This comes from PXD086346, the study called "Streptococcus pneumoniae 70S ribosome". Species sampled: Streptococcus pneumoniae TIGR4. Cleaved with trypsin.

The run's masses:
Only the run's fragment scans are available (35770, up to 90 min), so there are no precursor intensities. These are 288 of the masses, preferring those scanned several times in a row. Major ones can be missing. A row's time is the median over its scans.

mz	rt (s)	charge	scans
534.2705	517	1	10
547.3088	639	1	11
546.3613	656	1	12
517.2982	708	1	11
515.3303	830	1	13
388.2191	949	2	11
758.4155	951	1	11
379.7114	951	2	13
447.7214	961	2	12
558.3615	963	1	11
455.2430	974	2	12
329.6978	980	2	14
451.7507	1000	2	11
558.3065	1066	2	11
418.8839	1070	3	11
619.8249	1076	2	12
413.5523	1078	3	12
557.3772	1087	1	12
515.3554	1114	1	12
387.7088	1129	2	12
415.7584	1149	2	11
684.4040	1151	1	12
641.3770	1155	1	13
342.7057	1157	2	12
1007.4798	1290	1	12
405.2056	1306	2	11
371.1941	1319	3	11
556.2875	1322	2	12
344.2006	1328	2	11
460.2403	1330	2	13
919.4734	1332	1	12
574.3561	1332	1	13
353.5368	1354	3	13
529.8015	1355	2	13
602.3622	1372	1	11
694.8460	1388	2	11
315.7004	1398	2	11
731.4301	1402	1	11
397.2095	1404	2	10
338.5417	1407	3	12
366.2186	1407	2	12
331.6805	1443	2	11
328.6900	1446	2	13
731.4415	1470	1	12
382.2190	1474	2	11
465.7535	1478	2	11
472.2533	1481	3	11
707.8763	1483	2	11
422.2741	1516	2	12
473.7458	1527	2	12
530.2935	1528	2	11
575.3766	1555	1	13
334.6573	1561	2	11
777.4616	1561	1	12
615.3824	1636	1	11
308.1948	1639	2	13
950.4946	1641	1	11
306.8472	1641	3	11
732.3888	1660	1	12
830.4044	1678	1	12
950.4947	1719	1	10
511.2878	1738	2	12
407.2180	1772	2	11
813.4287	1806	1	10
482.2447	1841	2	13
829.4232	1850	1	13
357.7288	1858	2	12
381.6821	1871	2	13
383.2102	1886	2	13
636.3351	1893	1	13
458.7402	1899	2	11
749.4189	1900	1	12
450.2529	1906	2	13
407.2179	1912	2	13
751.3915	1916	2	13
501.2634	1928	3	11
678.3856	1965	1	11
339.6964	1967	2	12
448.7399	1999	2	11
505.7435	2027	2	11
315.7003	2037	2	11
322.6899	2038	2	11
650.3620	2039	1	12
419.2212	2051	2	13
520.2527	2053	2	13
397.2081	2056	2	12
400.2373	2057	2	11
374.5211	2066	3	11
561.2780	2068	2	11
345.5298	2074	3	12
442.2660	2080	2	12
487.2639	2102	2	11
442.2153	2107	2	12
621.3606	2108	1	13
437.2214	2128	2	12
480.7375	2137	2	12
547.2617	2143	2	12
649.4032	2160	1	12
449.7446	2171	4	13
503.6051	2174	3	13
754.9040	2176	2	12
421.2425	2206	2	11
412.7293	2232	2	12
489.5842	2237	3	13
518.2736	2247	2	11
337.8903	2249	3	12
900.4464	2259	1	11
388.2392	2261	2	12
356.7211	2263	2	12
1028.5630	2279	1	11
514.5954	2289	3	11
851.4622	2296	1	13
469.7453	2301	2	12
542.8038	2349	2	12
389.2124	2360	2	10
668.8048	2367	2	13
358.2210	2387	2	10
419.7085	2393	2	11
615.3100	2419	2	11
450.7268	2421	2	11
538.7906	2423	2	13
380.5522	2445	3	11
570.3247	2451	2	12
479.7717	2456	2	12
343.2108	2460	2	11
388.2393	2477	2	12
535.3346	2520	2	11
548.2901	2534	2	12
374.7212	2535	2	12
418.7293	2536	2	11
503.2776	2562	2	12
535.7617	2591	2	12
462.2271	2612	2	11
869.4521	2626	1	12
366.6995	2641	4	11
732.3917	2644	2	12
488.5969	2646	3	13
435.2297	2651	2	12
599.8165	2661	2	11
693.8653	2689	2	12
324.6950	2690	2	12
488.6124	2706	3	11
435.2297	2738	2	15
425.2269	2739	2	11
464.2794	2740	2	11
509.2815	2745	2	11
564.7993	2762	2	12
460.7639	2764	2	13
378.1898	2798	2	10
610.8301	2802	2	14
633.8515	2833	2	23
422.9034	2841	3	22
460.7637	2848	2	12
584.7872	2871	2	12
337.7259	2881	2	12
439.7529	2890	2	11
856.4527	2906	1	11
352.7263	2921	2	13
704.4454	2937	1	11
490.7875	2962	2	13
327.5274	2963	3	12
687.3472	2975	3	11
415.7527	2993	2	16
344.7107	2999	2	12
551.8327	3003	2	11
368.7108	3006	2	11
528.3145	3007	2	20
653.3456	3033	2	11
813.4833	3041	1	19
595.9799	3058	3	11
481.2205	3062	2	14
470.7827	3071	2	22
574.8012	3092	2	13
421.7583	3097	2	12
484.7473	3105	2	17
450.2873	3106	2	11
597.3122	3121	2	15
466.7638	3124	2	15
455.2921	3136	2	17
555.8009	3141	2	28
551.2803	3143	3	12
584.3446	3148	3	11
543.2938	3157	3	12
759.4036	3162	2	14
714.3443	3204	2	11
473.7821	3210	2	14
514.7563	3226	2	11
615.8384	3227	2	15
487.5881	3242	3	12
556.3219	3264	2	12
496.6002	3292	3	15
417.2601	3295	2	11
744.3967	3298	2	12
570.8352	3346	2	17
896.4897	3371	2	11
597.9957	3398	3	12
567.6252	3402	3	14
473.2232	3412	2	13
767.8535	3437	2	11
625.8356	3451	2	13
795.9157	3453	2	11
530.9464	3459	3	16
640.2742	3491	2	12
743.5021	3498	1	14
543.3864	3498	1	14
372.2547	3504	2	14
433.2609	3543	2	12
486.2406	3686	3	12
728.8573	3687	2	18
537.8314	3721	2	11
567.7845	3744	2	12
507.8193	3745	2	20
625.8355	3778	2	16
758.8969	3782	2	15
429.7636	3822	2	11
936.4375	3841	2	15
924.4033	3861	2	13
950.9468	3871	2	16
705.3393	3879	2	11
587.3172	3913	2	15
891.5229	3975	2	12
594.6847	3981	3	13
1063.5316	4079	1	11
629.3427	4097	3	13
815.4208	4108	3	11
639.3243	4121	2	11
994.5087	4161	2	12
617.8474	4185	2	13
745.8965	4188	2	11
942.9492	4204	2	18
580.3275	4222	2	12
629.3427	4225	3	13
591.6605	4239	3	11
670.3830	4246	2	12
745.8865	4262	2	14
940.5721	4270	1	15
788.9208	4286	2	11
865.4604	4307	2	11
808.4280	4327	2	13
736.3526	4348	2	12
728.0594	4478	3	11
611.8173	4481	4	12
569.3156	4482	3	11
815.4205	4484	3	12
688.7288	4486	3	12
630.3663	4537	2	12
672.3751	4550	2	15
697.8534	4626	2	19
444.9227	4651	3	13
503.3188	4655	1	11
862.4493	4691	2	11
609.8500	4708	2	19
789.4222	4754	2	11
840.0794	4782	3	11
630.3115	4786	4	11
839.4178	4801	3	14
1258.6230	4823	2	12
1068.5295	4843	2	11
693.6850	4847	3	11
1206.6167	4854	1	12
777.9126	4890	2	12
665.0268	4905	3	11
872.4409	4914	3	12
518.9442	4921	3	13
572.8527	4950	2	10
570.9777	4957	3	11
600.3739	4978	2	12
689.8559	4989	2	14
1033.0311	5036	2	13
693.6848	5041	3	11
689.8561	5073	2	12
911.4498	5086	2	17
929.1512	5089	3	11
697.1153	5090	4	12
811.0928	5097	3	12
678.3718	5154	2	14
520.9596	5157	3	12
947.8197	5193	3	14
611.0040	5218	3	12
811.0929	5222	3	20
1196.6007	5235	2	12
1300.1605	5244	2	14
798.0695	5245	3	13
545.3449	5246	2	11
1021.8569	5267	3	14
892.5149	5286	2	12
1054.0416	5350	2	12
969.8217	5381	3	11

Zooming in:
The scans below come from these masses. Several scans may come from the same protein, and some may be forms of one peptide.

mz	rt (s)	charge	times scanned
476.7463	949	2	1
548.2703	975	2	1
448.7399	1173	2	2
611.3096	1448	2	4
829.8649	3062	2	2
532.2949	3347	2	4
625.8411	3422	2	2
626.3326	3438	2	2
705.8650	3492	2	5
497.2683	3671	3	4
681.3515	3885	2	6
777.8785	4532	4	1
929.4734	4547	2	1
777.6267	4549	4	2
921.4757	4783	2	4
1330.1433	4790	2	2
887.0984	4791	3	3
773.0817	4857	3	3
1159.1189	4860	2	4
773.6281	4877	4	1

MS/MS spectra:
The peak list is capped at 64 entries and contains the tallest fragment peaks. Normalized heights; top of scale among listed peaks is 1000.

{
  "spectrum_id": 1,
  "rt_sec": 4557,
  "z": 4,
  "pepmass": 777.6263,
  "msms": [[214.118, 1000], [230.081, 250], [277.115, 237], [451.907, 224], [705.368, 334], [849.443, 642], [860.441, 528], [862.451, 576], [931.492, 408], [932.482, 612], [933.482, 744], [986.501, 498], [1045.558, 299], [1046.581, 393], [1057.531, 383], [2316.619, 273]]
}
Ion assignments: y9 (849.443) | y10 (986.501) | y11 (1057.531) | b2 (214.118)
Assignment: VNISDSDM[Oxidation]SILHQGFYQVAHGTSGLTTGR (60%); alternatively anything else (40%)

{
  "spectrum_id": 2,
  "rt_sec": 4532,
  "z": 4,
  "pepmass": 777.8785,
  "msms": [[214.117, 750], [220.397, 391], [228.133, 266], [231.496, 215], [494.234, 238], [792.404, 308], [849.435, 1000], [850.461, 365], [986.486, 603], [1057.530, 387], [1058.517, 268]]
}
Ion assignments: y9 (849.435) | y10 (986.486) | y11 (1057.530) | b2 (214.117) | int NI (228.133)
Assignment: VNISDSDM[Oxidation]SILHQGFYQVAHGTSGLTTGR as its M+1 isotope (60%); alternatively anything else (40%)

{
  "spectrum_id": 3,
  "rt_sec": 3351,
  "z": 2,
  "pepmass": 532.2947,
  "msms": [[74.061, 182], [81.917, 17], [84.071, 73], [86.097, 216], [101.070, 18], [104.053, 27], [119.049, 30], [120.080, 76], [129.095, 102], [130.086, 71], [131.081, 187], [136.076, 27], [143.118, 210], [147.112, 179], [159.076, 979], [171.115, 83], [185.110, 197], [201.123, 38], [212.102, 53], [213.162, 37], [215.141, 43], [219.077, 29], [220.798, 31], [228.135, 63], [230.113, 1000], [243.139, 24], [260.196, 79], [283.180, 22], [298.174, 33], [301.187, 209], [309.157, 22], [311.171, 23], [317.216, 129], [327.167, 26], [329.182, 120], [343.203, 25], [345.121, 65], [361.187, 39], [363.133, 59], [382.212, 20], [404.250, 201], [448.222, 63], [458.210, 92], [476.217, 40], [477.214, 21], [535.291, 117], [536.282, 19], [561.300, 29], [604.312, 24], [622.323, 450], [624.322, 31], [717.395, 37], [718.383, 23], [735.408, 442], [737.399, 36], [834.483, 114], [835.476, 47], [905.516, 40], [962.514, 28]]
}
Ion assignments: y1 (147.112) | y2 (260.196) | y3 (317.216) | y4 (404.250) | y5 (535.291) | y6 (622.323) | y7 (735.408) | y8 (834.483) | y9 (905.516) | b2 (159.076) | b3 (230.113) | b4 (329.182) | y1-NH3 (130.086) | y6-H2O (604.312) | y7-H2O (717.395) | y7-NH3 (718.383) | b3-H2O (212.102) | b4-H2O (311.171) | a1 (74.061) | a2 (131.081) | a4 (301.187) | int LS (201.123) | int VL (213.162) | int SM (219.077) | int GAV (228.135) | int SMSG (363.133) | immonium L/I (86.097) | immonium M (104.053)
Assignment: TGAVLSMSGIK (50%); alternatively TGAVLSMSGLK (50%)
Leucine and isoleucine cannot be told apart here.

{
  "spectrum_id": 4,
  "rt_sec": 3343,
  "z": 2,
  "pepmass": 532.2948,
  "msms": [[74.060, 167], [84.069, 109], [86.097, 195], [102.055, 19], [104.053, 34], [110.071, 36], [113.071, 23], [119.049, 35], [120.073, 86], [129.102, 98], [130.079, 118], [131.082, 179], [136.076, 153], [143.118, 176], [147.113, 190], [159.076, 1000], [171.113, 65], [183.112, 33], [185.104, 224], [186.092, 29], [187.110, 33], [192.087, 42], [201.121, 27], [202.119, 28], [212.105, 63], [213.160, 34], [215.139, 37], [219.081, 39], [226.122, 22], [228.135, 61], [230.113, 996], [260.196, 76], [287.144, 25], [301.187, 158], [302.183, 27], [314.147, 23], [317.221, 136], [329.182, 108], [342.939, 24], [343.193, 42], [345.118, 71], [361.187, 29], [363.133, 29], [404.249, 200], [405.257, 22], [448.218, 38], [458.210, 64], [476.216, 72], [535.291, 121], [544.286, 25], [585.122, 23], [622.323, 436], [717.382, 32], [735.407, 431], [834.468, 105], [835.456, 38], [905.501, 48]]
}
Ion assignments: y1 (147.113) | y2 (260.196) | y3 (317.221) | y4 (404.249) | y5 (535.291) | y6 (622.323) | y7 (735.407) | y8 (834.468) | b2 (159.076) | b3 (230.113) | b4 (329.182) | y1-H2O (129.102) | b3-H2O (212.105) | a1 (74.060) | a2 (131.082) | a3 (202.119) | a4 (301.187) | int AV-CO (143.118) | int AV (171.113) | int VL (213.160) | int SM (219.081) | int GAV (228.135) | int SMSG (363.133) | immonium L/I (86.097) | immonium M (104.053)
Assignment: TGAVLSMSGIK (50%); alternatively TGAVLSMSGLK (50%)
Leucine and isoleucine cannot be told apart here.

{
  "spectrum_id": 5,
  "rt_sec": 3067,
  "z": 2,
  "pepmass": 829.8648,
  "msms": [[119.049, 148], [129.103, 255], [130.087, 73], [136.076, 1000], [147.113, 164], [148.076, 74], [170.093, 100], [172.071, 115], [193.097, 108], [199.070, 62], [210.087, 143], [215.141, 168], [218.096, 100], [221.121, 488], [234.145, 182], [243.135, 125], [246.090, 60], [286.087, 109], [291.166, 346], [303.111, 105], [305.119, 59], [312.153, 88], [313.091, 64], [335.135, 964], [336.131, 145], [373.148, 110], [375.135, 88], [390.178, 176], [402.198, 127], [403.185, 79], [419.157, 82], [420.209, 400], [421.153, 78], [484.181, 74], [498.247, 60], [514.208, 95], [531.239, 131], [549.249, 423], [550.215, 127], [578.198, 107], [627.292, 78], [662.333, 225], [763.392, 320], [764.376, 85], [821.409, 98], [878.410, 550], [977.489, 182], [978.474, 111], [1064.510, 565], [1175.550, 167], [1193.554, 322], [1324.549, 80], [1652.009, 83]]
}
Ion assignments: y1 (147.113) | y2 (234.145) | y3 (291.166) | y4 (420.209) | y5 (549.249) | y6 (662.333) | y8 (878.410) | y10 (1064.510) | y11 (1193.554) | b3 (335.135) | y1-H2O (129.103) | y1-NH3 (130.087) | y4-H2O (402.198) | y4-NH3 (403.185) | y5-H2O (531.239) | y11-H2O (1175.550) | a2 (193.097) | int GN (172.071) | int TI (215.141) | int NM-CO (218.096) | int IE (243.135) | int NM (246.090) | int GNM (303.111) | int NME (375.135) | immonium Y (136.076)
Assignment: YGNMESVDTIEEGSK (99%)

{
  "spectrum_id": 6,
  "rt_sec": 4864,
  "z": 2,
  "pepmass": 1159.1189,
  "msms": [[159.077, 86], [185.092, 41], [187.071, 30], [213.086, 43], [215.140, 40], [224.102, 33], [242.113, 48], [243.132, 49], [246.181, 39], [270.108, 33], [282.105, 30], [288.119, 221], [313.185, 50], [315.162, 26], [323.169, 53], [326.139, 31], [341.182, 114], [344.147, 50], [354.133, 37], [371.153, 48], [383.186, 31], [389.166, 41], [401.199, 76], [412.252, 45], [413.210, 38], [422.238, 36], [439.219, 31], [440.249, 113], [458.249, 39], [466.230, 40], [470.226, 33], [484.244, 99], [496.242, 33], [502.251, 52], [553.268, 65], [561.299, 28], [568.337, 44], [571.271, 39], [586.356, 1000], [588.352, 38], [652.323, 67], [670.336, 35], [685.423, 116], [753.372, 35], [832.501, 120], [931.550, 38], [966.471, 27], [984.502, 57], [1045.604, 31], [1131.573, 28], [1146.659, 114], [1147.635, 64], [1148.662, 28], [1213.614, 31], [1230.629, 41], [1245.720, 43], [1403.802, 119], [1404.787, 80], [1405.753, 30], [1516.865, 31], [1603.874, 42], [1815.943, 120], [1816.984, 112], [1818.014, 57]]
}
Ion assignments: y2 (246.181) | y6 (586.356) | y7 (685.423) | y8 (832.501) | y9 (931.550) | y10 (1045.604) | y11 (1146.659) | y12 (1245.720) | y14 (1403.802) | y15 (1516.865) | b2 (159.077) | b3 (288.119) | b4 (401.199) | b5 (502.251) | y6-H2O (568.337) | b3-H2O (270.108) | b5-H2O (484.244) | int PD-CO (185.092) | int GE (187.071) | int PD (213.086) | int LT (215.140) | int PGS-H2O (224.102) | int PGS (242.113) | int EL (243.132) | int VPGS (341.182) | int PGSVV (440.249) | int PDSLG (470.226) | int PDSLGT (571.271)
Assignment: TGELTPDSLGTVTNVFVPGSVVK (99%)

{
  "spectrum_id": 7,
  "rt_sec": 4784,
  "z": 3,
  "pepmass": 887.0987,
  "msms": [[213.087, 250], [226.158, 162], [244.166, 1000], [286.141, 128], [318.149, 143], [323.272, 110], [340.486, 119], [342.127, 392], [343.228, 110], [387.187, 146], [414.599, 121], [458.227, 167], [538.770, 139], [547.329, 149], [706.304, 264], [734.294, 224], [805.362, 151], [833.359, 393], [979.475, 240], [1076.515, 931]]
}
Ion assignments: y2 (244.166) | y3 (343.228) | y5 (547.329) | y9 (979.475) | y10 (1076.515) | y10++ (538.770) | y2-H2O (226.158) | b3-H2O (318.149) | int PD (213.087) | int GID (286.141) | int PDE (342.127) | int TGID (387.187)
Assignment: STFGEYGLGTATGIDLPDESTGFVPK (60%); alternatively anything else (40%)

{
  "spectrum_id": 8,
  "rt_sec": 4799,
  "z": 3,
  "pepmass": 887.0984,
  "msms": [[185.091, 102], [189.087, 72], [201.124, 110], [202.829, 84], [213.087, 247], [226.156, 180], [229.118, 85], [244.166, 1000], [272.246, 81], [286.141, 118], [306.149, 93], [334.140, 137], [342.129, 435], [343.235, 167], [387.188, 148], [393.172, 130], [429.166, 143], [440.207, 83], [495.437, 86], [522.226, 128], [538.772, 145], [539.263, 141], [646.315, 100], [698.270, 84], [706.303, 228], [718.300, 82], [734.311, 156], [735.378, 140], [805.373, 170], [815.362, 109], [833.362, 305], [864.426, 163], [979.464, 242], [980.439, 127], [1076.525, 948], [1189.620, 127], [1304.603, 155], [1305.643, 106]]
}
Ion assignments: y2 (244.166) | y3 (343.235) | y9 (979.464) | y10 (1076.525) | y10++ (538.772) | y11 (1189.620) | b2 (189.087) | b4 (393.172) | b5 (522.226) | y2-H2O (226.156) | int PD-CO (185.091) | int ID-CO (201.124) | int PD (213.087) | int ID (229.118) | int GID (286.141) | int FGE (334.140) | int PDE (342.129) | int TGID (387.188) | int PDES (429.166)
Assignment: STFGEYGLGTATGIDLPDESTGFVPK (90%)

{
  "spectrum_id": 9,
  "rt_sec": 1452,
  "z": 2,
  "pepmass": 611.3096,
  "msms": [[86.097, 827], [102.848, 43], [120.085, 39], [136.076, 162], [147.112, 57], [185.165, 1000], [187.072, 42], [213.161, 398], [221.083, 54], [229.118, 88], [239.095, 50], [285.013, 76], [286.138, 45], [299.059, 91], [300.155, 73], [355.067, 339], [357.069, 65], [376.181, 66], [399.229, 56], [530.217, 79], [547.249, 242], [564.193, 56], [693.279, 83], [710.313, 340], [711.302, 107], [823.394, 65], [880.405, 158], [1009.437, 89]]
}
Ion assignments: y1 (147.112) | y3 (376.181) | y5 (547.249) | y6 (710.313) | y7 (823.394) | y8 (880.405) | b2 (213.161) | b4 (399.229) | y5-NH3 (530.217) | y6-NH3 (693.279) | a2 (185.165) | int EG (187.072) | int VE (229.118) | int VEG (286.138) | int EGI (300.155) | immonium L/I (86.097) | immonium Y (136.076)
Assignment: IVEGIYGNNDK (99%)

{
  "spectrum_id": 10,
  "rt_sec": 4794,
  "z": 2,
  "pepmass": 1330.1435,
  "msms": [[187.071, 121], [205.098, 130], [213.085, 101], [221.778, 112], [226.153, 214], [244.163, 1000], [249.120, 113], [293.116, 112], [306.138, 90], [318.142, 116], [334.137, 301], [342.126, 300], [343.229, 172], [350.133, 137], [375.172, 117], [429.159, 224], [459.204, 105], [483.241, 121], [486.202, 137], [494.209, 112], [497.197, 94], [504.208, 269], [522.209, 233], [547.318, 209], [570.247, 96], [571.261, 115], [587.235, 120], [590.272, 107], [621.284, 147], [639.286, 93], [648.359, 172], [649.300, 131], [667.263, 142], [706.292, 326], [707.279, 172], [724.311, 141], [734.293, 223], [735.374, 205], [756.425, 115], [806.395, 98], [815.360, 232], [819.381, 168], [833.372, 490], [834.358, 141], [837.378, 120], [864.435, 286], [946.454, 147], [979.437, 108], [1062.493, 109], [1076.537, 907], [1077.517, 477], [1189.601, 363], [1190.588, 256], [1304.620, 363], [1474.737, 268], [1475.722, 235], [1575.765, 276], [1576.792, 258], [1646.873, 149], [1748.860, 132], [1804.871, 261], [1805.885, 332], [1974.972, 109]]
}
The same neutral mass as scan 8, in a different charge state and at about the same time. Recurring here: that scan's y2, y3 and y11.
Ion assignments: y2 (244.163) | y3 (343.229) | y5 (547.318) | y6 (648.359) | y8 (864.435) | y11 (1189.601) | y12 (1304.620) | y14 (1474.737) | y15 (1575.765) | y18 (1804.871) | y20 (1974.972) | b5 (522.209) | y2-H2O (226.153) | b3-H2O (318.142) | b5-H2O (504.208) | b6-H2O (667.263) | b8-H2O (837.378) | int FGE (334.137) | int PDE (342.126) | int GEY (350.133) | int PDES (429.159) | int FGEY (497.197) | y18 isotope (1805.885)
Assignment: STFGEYGLGTATGIDLPDESTGFVPK (90%)

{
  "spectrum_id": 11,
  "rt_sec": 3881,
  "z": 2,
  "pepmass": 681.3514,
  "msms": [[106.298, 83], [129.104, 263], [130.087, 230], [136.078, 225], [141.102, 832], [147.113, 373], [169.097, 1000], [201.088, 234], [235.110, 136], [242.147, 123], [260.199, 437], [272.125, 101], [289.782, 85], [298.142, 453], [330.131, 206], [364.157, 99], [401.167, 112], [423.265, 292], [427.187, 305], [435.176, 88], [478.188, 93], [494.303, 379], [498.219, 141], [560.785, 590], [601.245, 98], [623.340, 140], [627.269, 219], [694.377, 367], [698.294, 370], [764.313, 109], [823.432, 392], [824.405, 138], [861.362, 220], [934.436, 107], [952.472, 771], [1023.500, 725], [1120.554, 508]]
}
Ion assignments: y1 (147.113) | y2 (260.199) | y3 (423.265) | y4 (494.303) | y5 (623.340) | y6 (694.377) | y7 (823.432) | y8 (952.472) | y9 (1023.500) | y10 (1120.554) | y10++ (560.785) | b3 (242.147) | y1-H2O (129.104) | y1-NH3 (130.087) | y8-H2O (934.436) | int PA-CO (141.102) | int PA (169.097) | int AE (201.088) | int AY (235.110) | int AEA (272.125) | int PAE (298.142) | int AEE (330.131) | int AEEA (401.167) | int PAEE (427.187) | int PAEEA (498.219) | int PAEEAE (627.269) | immonium Y (136.078)
Assignment: AGLPAEEAEAYLK (99%)

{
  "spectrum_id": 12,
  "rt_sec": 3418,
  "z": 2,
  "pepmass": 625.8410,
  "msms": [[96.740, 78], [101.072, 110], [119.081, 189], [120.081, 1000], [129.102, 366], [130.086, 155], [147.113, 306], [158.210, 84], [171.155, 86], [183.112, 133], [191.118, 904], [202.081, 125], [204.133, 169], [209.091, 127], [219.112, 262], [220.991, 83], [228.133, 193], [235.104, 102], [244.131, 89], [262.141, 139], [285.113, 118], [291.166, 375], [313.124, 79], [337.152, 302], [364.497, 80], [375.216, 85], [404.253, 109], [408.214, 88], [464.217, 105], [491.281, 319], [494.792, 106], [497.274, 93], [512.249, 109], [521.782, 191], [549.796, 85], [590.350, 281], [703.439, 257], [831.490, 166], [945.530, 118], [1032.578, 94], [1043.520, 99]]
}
Ion assignments: y1 (147.113) | y2 (204.133) | y3 (291.166) | y4 (404.253) | y5 (491.281) | y6 (590.350) | y7 (703.439) | y9 (831.490) | y10 (945.530) | y11 (1032.578) | b2 (219.112) | y1-H2O (129.102) | y1-NH3 (130.086) | a2 (191.118) | int SN (202.081) | immonium F (120.081)
Assignment: AFSNGALVSISGK (99%)

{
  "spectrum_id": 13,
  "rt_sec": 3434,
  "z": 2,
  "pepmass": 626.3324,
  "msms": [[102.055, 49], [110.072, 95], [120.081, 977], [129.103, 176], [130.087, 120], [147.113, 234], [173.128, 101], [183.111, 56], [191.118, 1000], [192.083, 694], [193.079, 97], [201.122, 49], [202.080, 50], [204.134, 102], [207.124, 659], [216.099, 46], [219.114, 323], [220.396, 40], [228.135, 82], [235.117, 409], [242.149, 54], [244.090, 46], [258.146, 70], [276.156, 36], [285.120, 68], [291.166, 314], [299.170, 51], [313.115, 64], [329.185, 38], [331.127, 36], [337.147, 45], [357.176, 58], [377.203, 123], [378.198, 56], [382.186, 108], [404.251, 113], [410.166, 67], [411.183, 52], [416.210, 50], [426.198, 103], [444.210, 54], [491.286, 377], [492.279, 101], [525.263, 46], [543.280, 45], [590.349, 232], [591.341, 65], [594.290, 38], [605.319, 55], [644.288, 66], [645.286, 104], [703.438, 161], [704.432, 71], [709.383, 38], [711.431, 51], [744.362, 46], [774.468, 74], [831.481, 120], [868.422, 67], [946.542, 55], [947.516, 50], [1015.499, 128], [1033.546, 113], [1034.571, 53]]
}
Ion assignments: y1 (147.113) | y2 (204.134) | y3 (291.166) | y4 (404.251) | y5 (491.286) | y6 (590.349) | y7 (703.438) | y8 (774.468) | y9 (831.481) | y11 (1033.546) | b2 (219.114) | y1-H2O (129.103) | y1-NH3 (130.087) | a2 (191.118) | int SI-CO (173.128) | int SI-H2O (183.111) | int SI (201.122) | int GAL (242.149) | int DGA (244.090) | int ISG (258.146) | int SDGA (331.127) | int DGAL (357.176) | immonium F (120.081)
Assignment: AFSDGALVSISGK (99%)

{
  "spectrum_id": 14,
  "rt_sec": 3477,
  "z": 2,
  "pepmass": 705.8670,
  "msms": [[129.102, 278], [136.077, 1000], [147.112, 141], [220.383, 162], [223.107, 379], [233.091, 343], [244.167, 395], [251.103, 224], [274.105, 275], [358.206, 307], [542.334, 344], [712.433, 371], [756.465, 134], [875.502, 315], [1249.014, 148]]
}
Ion assignments: y1 (147.112) | y2 (244.167) | y3 (358.206) | y5 (542.334) | y7 (712.433) | y8 (875.502) | b2 (251.103) | y1-H2O (129.102) | b2-H2O (233.091) | a2 (223.107) | int SEG (274.105) | immonium Y (136.077)
Assignment: YSEGVYAVALNPK (99%)

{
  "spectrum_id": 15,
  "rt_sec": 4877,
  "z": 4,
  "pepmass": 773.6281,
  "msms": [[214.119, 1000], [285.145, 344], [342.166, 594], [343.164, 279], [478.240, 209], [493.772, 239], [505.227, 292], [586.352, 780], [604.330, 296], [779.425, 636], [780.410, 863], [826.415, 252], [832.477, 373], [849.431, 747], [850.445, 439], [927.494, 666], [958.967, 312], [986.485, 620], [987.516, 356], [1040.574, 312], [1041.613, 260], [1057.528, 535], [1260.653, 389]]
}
Ion assignments: y6 (604.330) | y9 (849.431) | y10 (986.485) | y11 (1057.528) | y16++ (826.415) | y18++ (958.967) | b2 (214.119)
Assignment: VNISDSDMSILHQGFYQVAHGTSGLTTGR (90%)

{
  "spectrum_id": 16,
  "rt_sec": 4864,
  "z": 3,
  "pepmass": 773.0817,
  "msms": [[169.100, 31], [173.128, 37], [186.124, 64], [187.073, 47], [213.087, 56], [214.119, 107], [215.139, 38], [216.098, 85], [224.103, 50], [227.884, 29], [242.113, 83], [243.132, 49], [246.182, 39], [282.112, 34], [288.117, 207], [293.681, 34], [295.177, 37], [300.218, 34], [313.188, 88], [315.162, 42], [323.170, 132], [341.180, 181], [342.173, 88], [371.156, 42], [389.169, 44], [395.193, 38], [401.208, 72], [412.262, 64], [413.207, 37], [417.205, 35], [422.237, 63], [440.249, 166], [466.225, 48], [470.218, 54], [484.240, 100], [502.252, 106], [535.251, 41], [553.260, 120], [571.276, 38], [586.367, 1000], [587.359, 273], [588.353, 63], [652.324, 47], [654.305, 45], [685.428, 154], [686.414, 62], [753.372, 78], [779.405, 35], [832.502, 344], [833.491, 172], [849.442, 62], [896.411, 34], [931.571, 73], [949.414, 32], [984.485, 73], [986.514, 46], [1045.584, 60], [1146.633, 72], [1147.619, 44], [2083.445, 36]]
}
Same neutral mass as scan 6, in a different charge state and at about the same time. The peaks in common include scan 6's b4, b5, y2, y6, y7, y8, y9 and y10.
Ion assignments: y2 (246.182) | y3++ (173.128) | y6 (586.367) | y6++ (293.681) | y7 (685.428) | y8 (832.502) | y9 (931.571) | y10 (1045.584) | y11 (1146.633) | b3 (288.117) | b4 (401.208) | b5 (502.252) | b5-H2O (484.240) | int NV-CO (186.124) | int GE (187.073) | int PD (213.087) | int NV (214.119) | int LT (215.139) | int TN (216.098) | int PGS-H2O (224.103) | int PGS (242.113) | int EL (243.132) | int VPGS (341.180) | int PDSL (413.207) | int PGSVV (440.249) | int PDSLGT (571.276)
Assignment: TGELTPDSLGTVTNVFVPGSVVK (99%)

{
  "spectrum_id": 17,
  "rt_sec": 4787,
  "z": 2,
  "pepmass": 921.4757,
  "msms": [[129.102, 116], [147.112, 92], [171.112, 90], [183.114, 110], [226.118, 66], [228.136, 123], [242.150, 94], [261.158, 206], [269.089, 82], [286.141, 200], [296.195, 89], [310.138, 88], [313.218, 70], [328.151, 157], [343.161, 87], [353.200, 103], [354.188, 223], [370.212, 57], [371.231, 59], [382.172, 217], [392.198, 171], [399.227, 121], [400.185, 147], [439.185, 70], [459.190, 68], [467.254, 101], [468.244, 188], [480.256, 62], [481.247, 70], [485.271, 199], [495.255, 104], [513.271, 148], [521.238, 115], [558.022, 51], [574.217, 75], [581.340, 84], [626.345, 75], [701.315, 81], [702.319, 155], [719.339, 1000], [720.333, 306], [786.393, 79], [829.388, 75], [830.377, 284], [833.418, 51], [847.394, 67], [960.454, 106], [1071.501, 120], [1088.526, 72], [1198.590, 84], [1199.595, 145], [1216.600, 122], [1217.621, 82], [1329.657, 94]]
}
Ion assignments: y1 (147.112) | y2 (261.158) | y3 (392.198) | y4 (521.238) | y6 (719.339) | y7 (847.394) | y9 (1088.526) | y10 (1216.600) | y11 (1329.657) | b3 (228.136) | b5 (400.185) | b6 (513.271) | b7 (626.345) | y1-H2O (129.102) | y6-H2O (701.315) | y6-NH3 (702.319) | y7-H2O (829.388) | y7-NH3 (830.377) | y9-NH3 (1071.501) | y10-H2O (1198.590) | y10-NH3 (1199.595) | b5-H2O (382.172) | b6-H2O (495.255) | a6 (485.271) | int GL (171.112) | int QP (226.118) | int IQ (242.150) | int LGD (286.141) | int PTE-H2O (310.138) | int PTE (328.151) | int GLGD (343.161) | int PTEM (459.190)
Assignment: GGLGDLIQQLQPTEMNK (99%)

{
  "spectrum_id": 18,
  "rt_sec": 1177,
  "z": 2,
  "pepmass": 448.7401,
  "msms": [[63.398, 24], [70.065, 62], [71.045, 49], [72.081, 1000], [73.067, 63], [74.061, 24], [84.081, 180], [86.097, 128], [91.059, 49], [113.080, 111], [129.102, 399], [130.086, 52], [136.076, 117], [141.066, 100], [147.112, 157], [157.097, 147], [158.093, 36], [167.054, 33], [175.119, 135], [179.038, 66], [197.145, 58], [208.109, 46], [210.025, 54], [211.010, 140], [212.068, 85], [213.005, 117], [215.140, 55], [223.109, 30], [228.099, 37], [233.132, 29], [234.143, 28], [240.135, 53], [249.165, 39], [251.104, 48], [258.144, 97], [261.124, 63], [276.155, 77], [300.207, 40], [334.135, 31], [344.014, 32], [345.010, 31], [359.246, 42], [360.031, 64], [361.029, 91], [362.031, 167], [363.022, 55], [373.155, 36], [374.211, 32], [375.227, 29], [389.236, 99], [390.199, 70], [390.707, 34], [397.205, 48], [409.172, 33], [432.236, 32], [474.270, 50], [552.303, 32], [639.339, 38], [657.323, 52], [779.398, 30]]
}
Ion assignments: y1 (147.112) | y2 (276.155) | y3 (389.236) | y4 (552.303) | y5 (639.339) | b2 (157.097) | b3 (258.144) | y1-NH3 (130.086) | y7-H2O (779.398) | y7-H2O++ (390.199) | b3-H2O (240.135) | a2 (129.102) | int SY-CO (223.109) | int SY (251.104) | int GTSY (409.172) | immonium V (72.081) | immonium T (74.061) | immonium K-NH3 (84.081) | immonium L/I (86.097) | immonium Y (136.076)
Assignment: VGTSYLEK (99%)

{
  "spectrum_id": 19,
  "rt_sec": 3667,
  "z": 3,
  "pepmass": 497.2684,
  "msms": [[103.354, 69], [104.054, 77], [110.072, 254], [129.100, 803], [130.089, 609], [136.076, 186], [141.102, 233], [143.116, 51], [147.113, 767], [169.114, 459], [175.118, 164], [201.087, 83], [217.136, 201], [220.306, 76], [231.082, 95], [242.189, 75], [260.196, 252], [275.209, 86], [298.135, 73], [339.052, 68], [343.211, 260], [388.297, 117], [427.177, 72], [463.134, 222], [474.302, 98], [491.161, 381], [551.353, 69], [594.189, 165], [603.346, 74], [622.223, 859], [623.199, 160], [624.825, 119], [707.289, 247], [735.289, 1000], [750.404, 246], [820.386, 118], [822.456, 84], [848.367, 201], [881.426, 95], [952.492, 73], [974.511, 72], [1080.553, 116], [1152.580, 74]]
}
Relative to scan 11, this peptide measures about 128.10 Da heavier. The peaks in common include that scan's y1. Shifted by that mass, divided by the ion's charge: that scan's y3 to 551.353 (y4 here), y8 to 1080.553 (y9 here), y10++ to 624.825 (y11++ here).
Ion assignments: y1 (147.113) | y2 (275.209) | y4 (551.353) | y9 (1080.553) | y11++ (624.825) | immonium Y (136.076)
Assignment: AGLPAEEAEAYLKK (99%)

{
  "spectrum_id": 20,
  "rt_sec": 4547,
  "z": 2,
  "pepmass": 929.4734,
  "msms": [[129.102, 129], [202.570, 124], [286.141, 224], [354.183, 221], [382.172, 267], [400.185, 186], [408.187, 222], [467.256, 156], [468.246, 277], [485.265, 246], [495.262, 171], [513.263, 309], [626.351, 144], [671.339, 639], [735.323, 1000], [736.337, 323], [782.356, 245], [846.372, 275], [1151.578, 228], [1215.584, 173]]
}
Compared with scan 17, this peptide measures about 16.00 Da heavier. Shared peaks include scan 17's b5, b6 and b7. Shifted by that mass: scan 17's y3 to 408.187, y6 to 735.323.
Ion assignments: y3 (408.187) | y6 (735.323) | b5 (400.185) | b6 (513.263) | b7 (626.351) | y1-H2O (129.102) | y7-NH3 (846.372) | y10-NH3 (1215.584) | b5-H2O (382.172) | b6-H2O (495.262) | a6 (485.265) | int QLQP (467.256)
Assignment: GGLGDLIQQLQPTEM[Oxidation]NK (90%)

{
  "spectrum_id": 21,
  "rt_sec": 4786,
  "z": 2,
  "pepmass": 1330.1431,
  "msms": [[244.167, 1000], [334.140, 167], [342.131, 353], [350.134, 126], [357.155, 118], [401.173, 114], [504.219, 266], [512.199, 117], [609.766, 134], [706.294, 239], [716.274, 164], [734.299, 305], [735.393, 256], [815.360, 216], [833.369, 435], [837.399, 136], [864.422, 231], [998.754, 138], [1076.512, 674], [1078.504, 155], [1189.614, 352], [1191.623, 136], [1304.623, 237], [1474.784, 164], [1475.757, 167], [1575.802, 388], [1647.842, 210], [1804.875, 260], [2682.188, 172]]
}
The same precursor as scan 10 and at about the same time. Shared peaks include scan 10's y2, y8, y11, y12 and y18.
Ion assignments: y2 (244.167) | y7 (735.393) | y8 (864.422) | y10 (1076.512) | y11 (1189.614) | y12 (1304.623) | y15 (1575.802) | y18 (1804.875) | int GEY (350.134)
Assignment: STFGEYGLGTATGIDLPDESTGFVPK (90%)

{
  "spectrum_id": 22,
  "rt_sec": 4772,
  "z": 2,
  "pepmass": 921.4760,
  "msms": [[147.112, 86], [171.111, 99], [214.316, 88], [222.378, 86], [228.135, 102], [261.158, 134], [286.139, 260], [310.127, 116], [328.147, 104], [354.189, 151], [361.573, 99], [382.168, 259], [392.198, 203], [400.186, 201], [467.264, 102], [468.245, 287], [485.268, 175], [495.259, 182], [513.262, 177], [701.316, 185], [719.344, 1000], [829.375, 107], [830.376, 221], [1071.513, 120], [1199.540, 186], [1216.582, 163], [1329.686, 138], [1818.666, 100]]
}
Same precursor as scan 17 and at about the same time. The peaks in common include scan 17's b5, b6, y1, y2, y3, y6, y10 and y11.
Ion assignments: y1 (147.112) | y2 (261.158) | y3 (392.198) | y6 (719.344) | y10 (1216.582) | y11 (1329.686) | b3 (228.135) | b5 (400.186) | b6 (513.262) | y6-H2O (701.316) | y7-H2O (829.375) | y7-NH3 (830.376) | y9-NH3 (1071.513) | b5-H2O (382.168) | b6-H2O (495.259) | int GL (171.111) | int LGD (286.139) | int QLQP (467.264)
Assignment: GGLGDLIQQLQPTEMNK (99%)

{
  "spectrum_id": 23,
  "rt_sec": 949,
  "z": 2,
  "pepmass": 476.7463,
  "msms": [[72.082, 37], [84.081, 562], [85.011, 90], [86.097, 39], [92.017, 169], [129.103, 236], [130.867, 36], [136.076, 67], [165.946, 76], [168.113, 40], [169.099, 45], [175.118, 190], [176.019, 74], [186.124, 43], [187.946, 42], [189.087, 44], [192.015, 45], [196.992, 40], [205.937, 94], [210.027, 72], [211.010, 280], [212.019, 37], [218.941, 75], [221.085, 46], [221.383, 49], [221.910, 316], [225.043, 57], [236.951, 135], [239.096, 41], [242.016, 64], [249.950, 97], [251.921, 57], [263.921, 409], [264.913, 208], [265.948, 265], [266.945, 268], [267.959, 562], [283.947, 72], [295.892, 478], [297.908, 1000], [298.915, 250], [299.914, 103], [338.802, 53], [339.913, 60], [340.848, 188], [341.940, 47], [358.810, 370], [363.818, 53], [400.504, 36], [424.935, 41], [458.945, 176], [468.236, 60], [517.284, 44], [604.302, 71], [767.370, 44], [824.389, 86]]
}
Ion assignments: y1 (175.118) | y5 (604.302) | y6 (767.370) | y7 (824.389) | b2 (186.124) | b2-H2O (168.113) | b2-NH3 (169.099) | p-NH3++ (468.236) | immonium K-NH3 (84.081) | immonium L/I (86.097) | immonium Y (136.076)
Assignment: KGYSLNDR (90%)

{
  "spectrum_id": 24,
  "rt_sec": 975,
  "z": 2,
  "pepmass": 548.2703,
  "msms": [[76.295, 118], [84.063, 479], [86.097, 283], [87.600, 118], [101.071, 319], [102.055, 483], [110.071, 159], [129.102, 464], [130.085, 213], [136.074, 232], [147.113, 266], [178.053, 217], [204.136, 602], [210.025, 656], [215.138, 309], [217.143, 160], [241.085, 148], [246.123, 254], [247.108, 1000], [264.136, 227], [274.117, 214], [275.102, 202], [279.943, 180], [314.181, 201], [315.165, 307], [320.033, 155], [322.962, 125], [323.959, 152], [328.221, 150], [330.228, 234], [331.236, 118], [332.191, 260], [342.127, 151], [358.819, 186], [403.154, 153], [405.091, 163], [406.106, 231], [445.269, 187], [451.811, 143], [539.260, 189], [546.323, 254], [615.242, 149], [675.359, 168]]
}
Ion assignments: y1 (147.113) | y2 (204.136) | y3 (332.191) | y4 (445.269) | y5 (546.323) | y6 (675.359) | y1-H2O (129.102) | y1-NH3 (130.085) | y3-H2O (314.181) | y3-NH3 (315.165) | b2-H2O (274.117) | b2-NH3 (275.102) | b3-H2O (403.154) | a1 (101.071) | a2 (264.136) | p-H2O++ (539.260) | immonium L/I (86.097) | immonium E (102.055) | immonium Y (136.074)
Assignment: QYEETLQGK (99%)

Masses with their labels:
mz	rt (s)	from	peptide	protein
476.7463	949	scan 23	KGYSLNDR	penA
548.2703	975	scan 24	QYEETLQGK	penA
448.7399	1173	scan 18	VGTSYLEK	penA
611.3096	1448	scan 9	IVEGIYGNNDK	penA
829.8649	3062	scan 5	YGNMESVDTIEEGSK	penA
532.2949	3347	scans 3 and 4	TGAVLSMSGIK (I or L uncertain)	penA
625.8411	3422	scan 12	AFSNGALVSISGK	penA
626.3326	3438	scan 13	AFSDGALVSISGK	penA (or a close relative)
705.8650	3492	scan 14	YSEGVYAVALNPK	penA
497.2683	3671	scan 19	AGLPAEEAEAYLKK	penA
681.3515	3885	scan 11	AGLPAEEAEAYLK	penA
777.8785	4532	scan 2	VNISDSDM[Oxidation]SILHQGFYQVAHGTSGLTTGR as its M+1 isotope (uncertain)	penA, if the peptide is right
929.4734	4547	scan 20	GGLGDLIQQLQPTEM[Oxidation]NK	penA
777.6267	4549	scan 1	VNISDSDM[Oxidation]SILHQGFYQVAHGTSGLTTGR (uncertain)	penA, if the peptide is right
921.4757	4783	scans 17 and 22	GGLGDLIQQLQPTEMNK	penA
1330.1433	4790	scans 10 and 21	STFGEYGLGTATGIDLPDESTGFVPK	penA
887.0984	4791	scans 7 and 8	STFGEYGLGTATGIDLPDESTGFVPK	penA
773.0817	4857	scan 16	TGELTPDSLGTVTNVFVPGSVVK	penA
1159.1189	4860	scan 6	TGELTPDSLGTVTNVFVPGSVVK	penA
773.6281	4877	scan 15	VNISDSDMSILHQGFYQVAHGTSGLTTGR	penA

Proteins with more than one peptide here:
- Scans 3, 4, 5, 6, 8, 9, 10, 11, 12, 13, 14, 15, 16, 17, 18, 19, 20, 21, 22, 23 and 24: 15 peptides of Penicillin-binding protein 2B (penA, P0A3M5). These scans cover residues 242-279, 290-304, 339-362, 367-389, 480-505 and 546-615 of its 680 residues. 1 of the peptides could also come from a close relative. Scans 1, 2 and 7 may belong here too.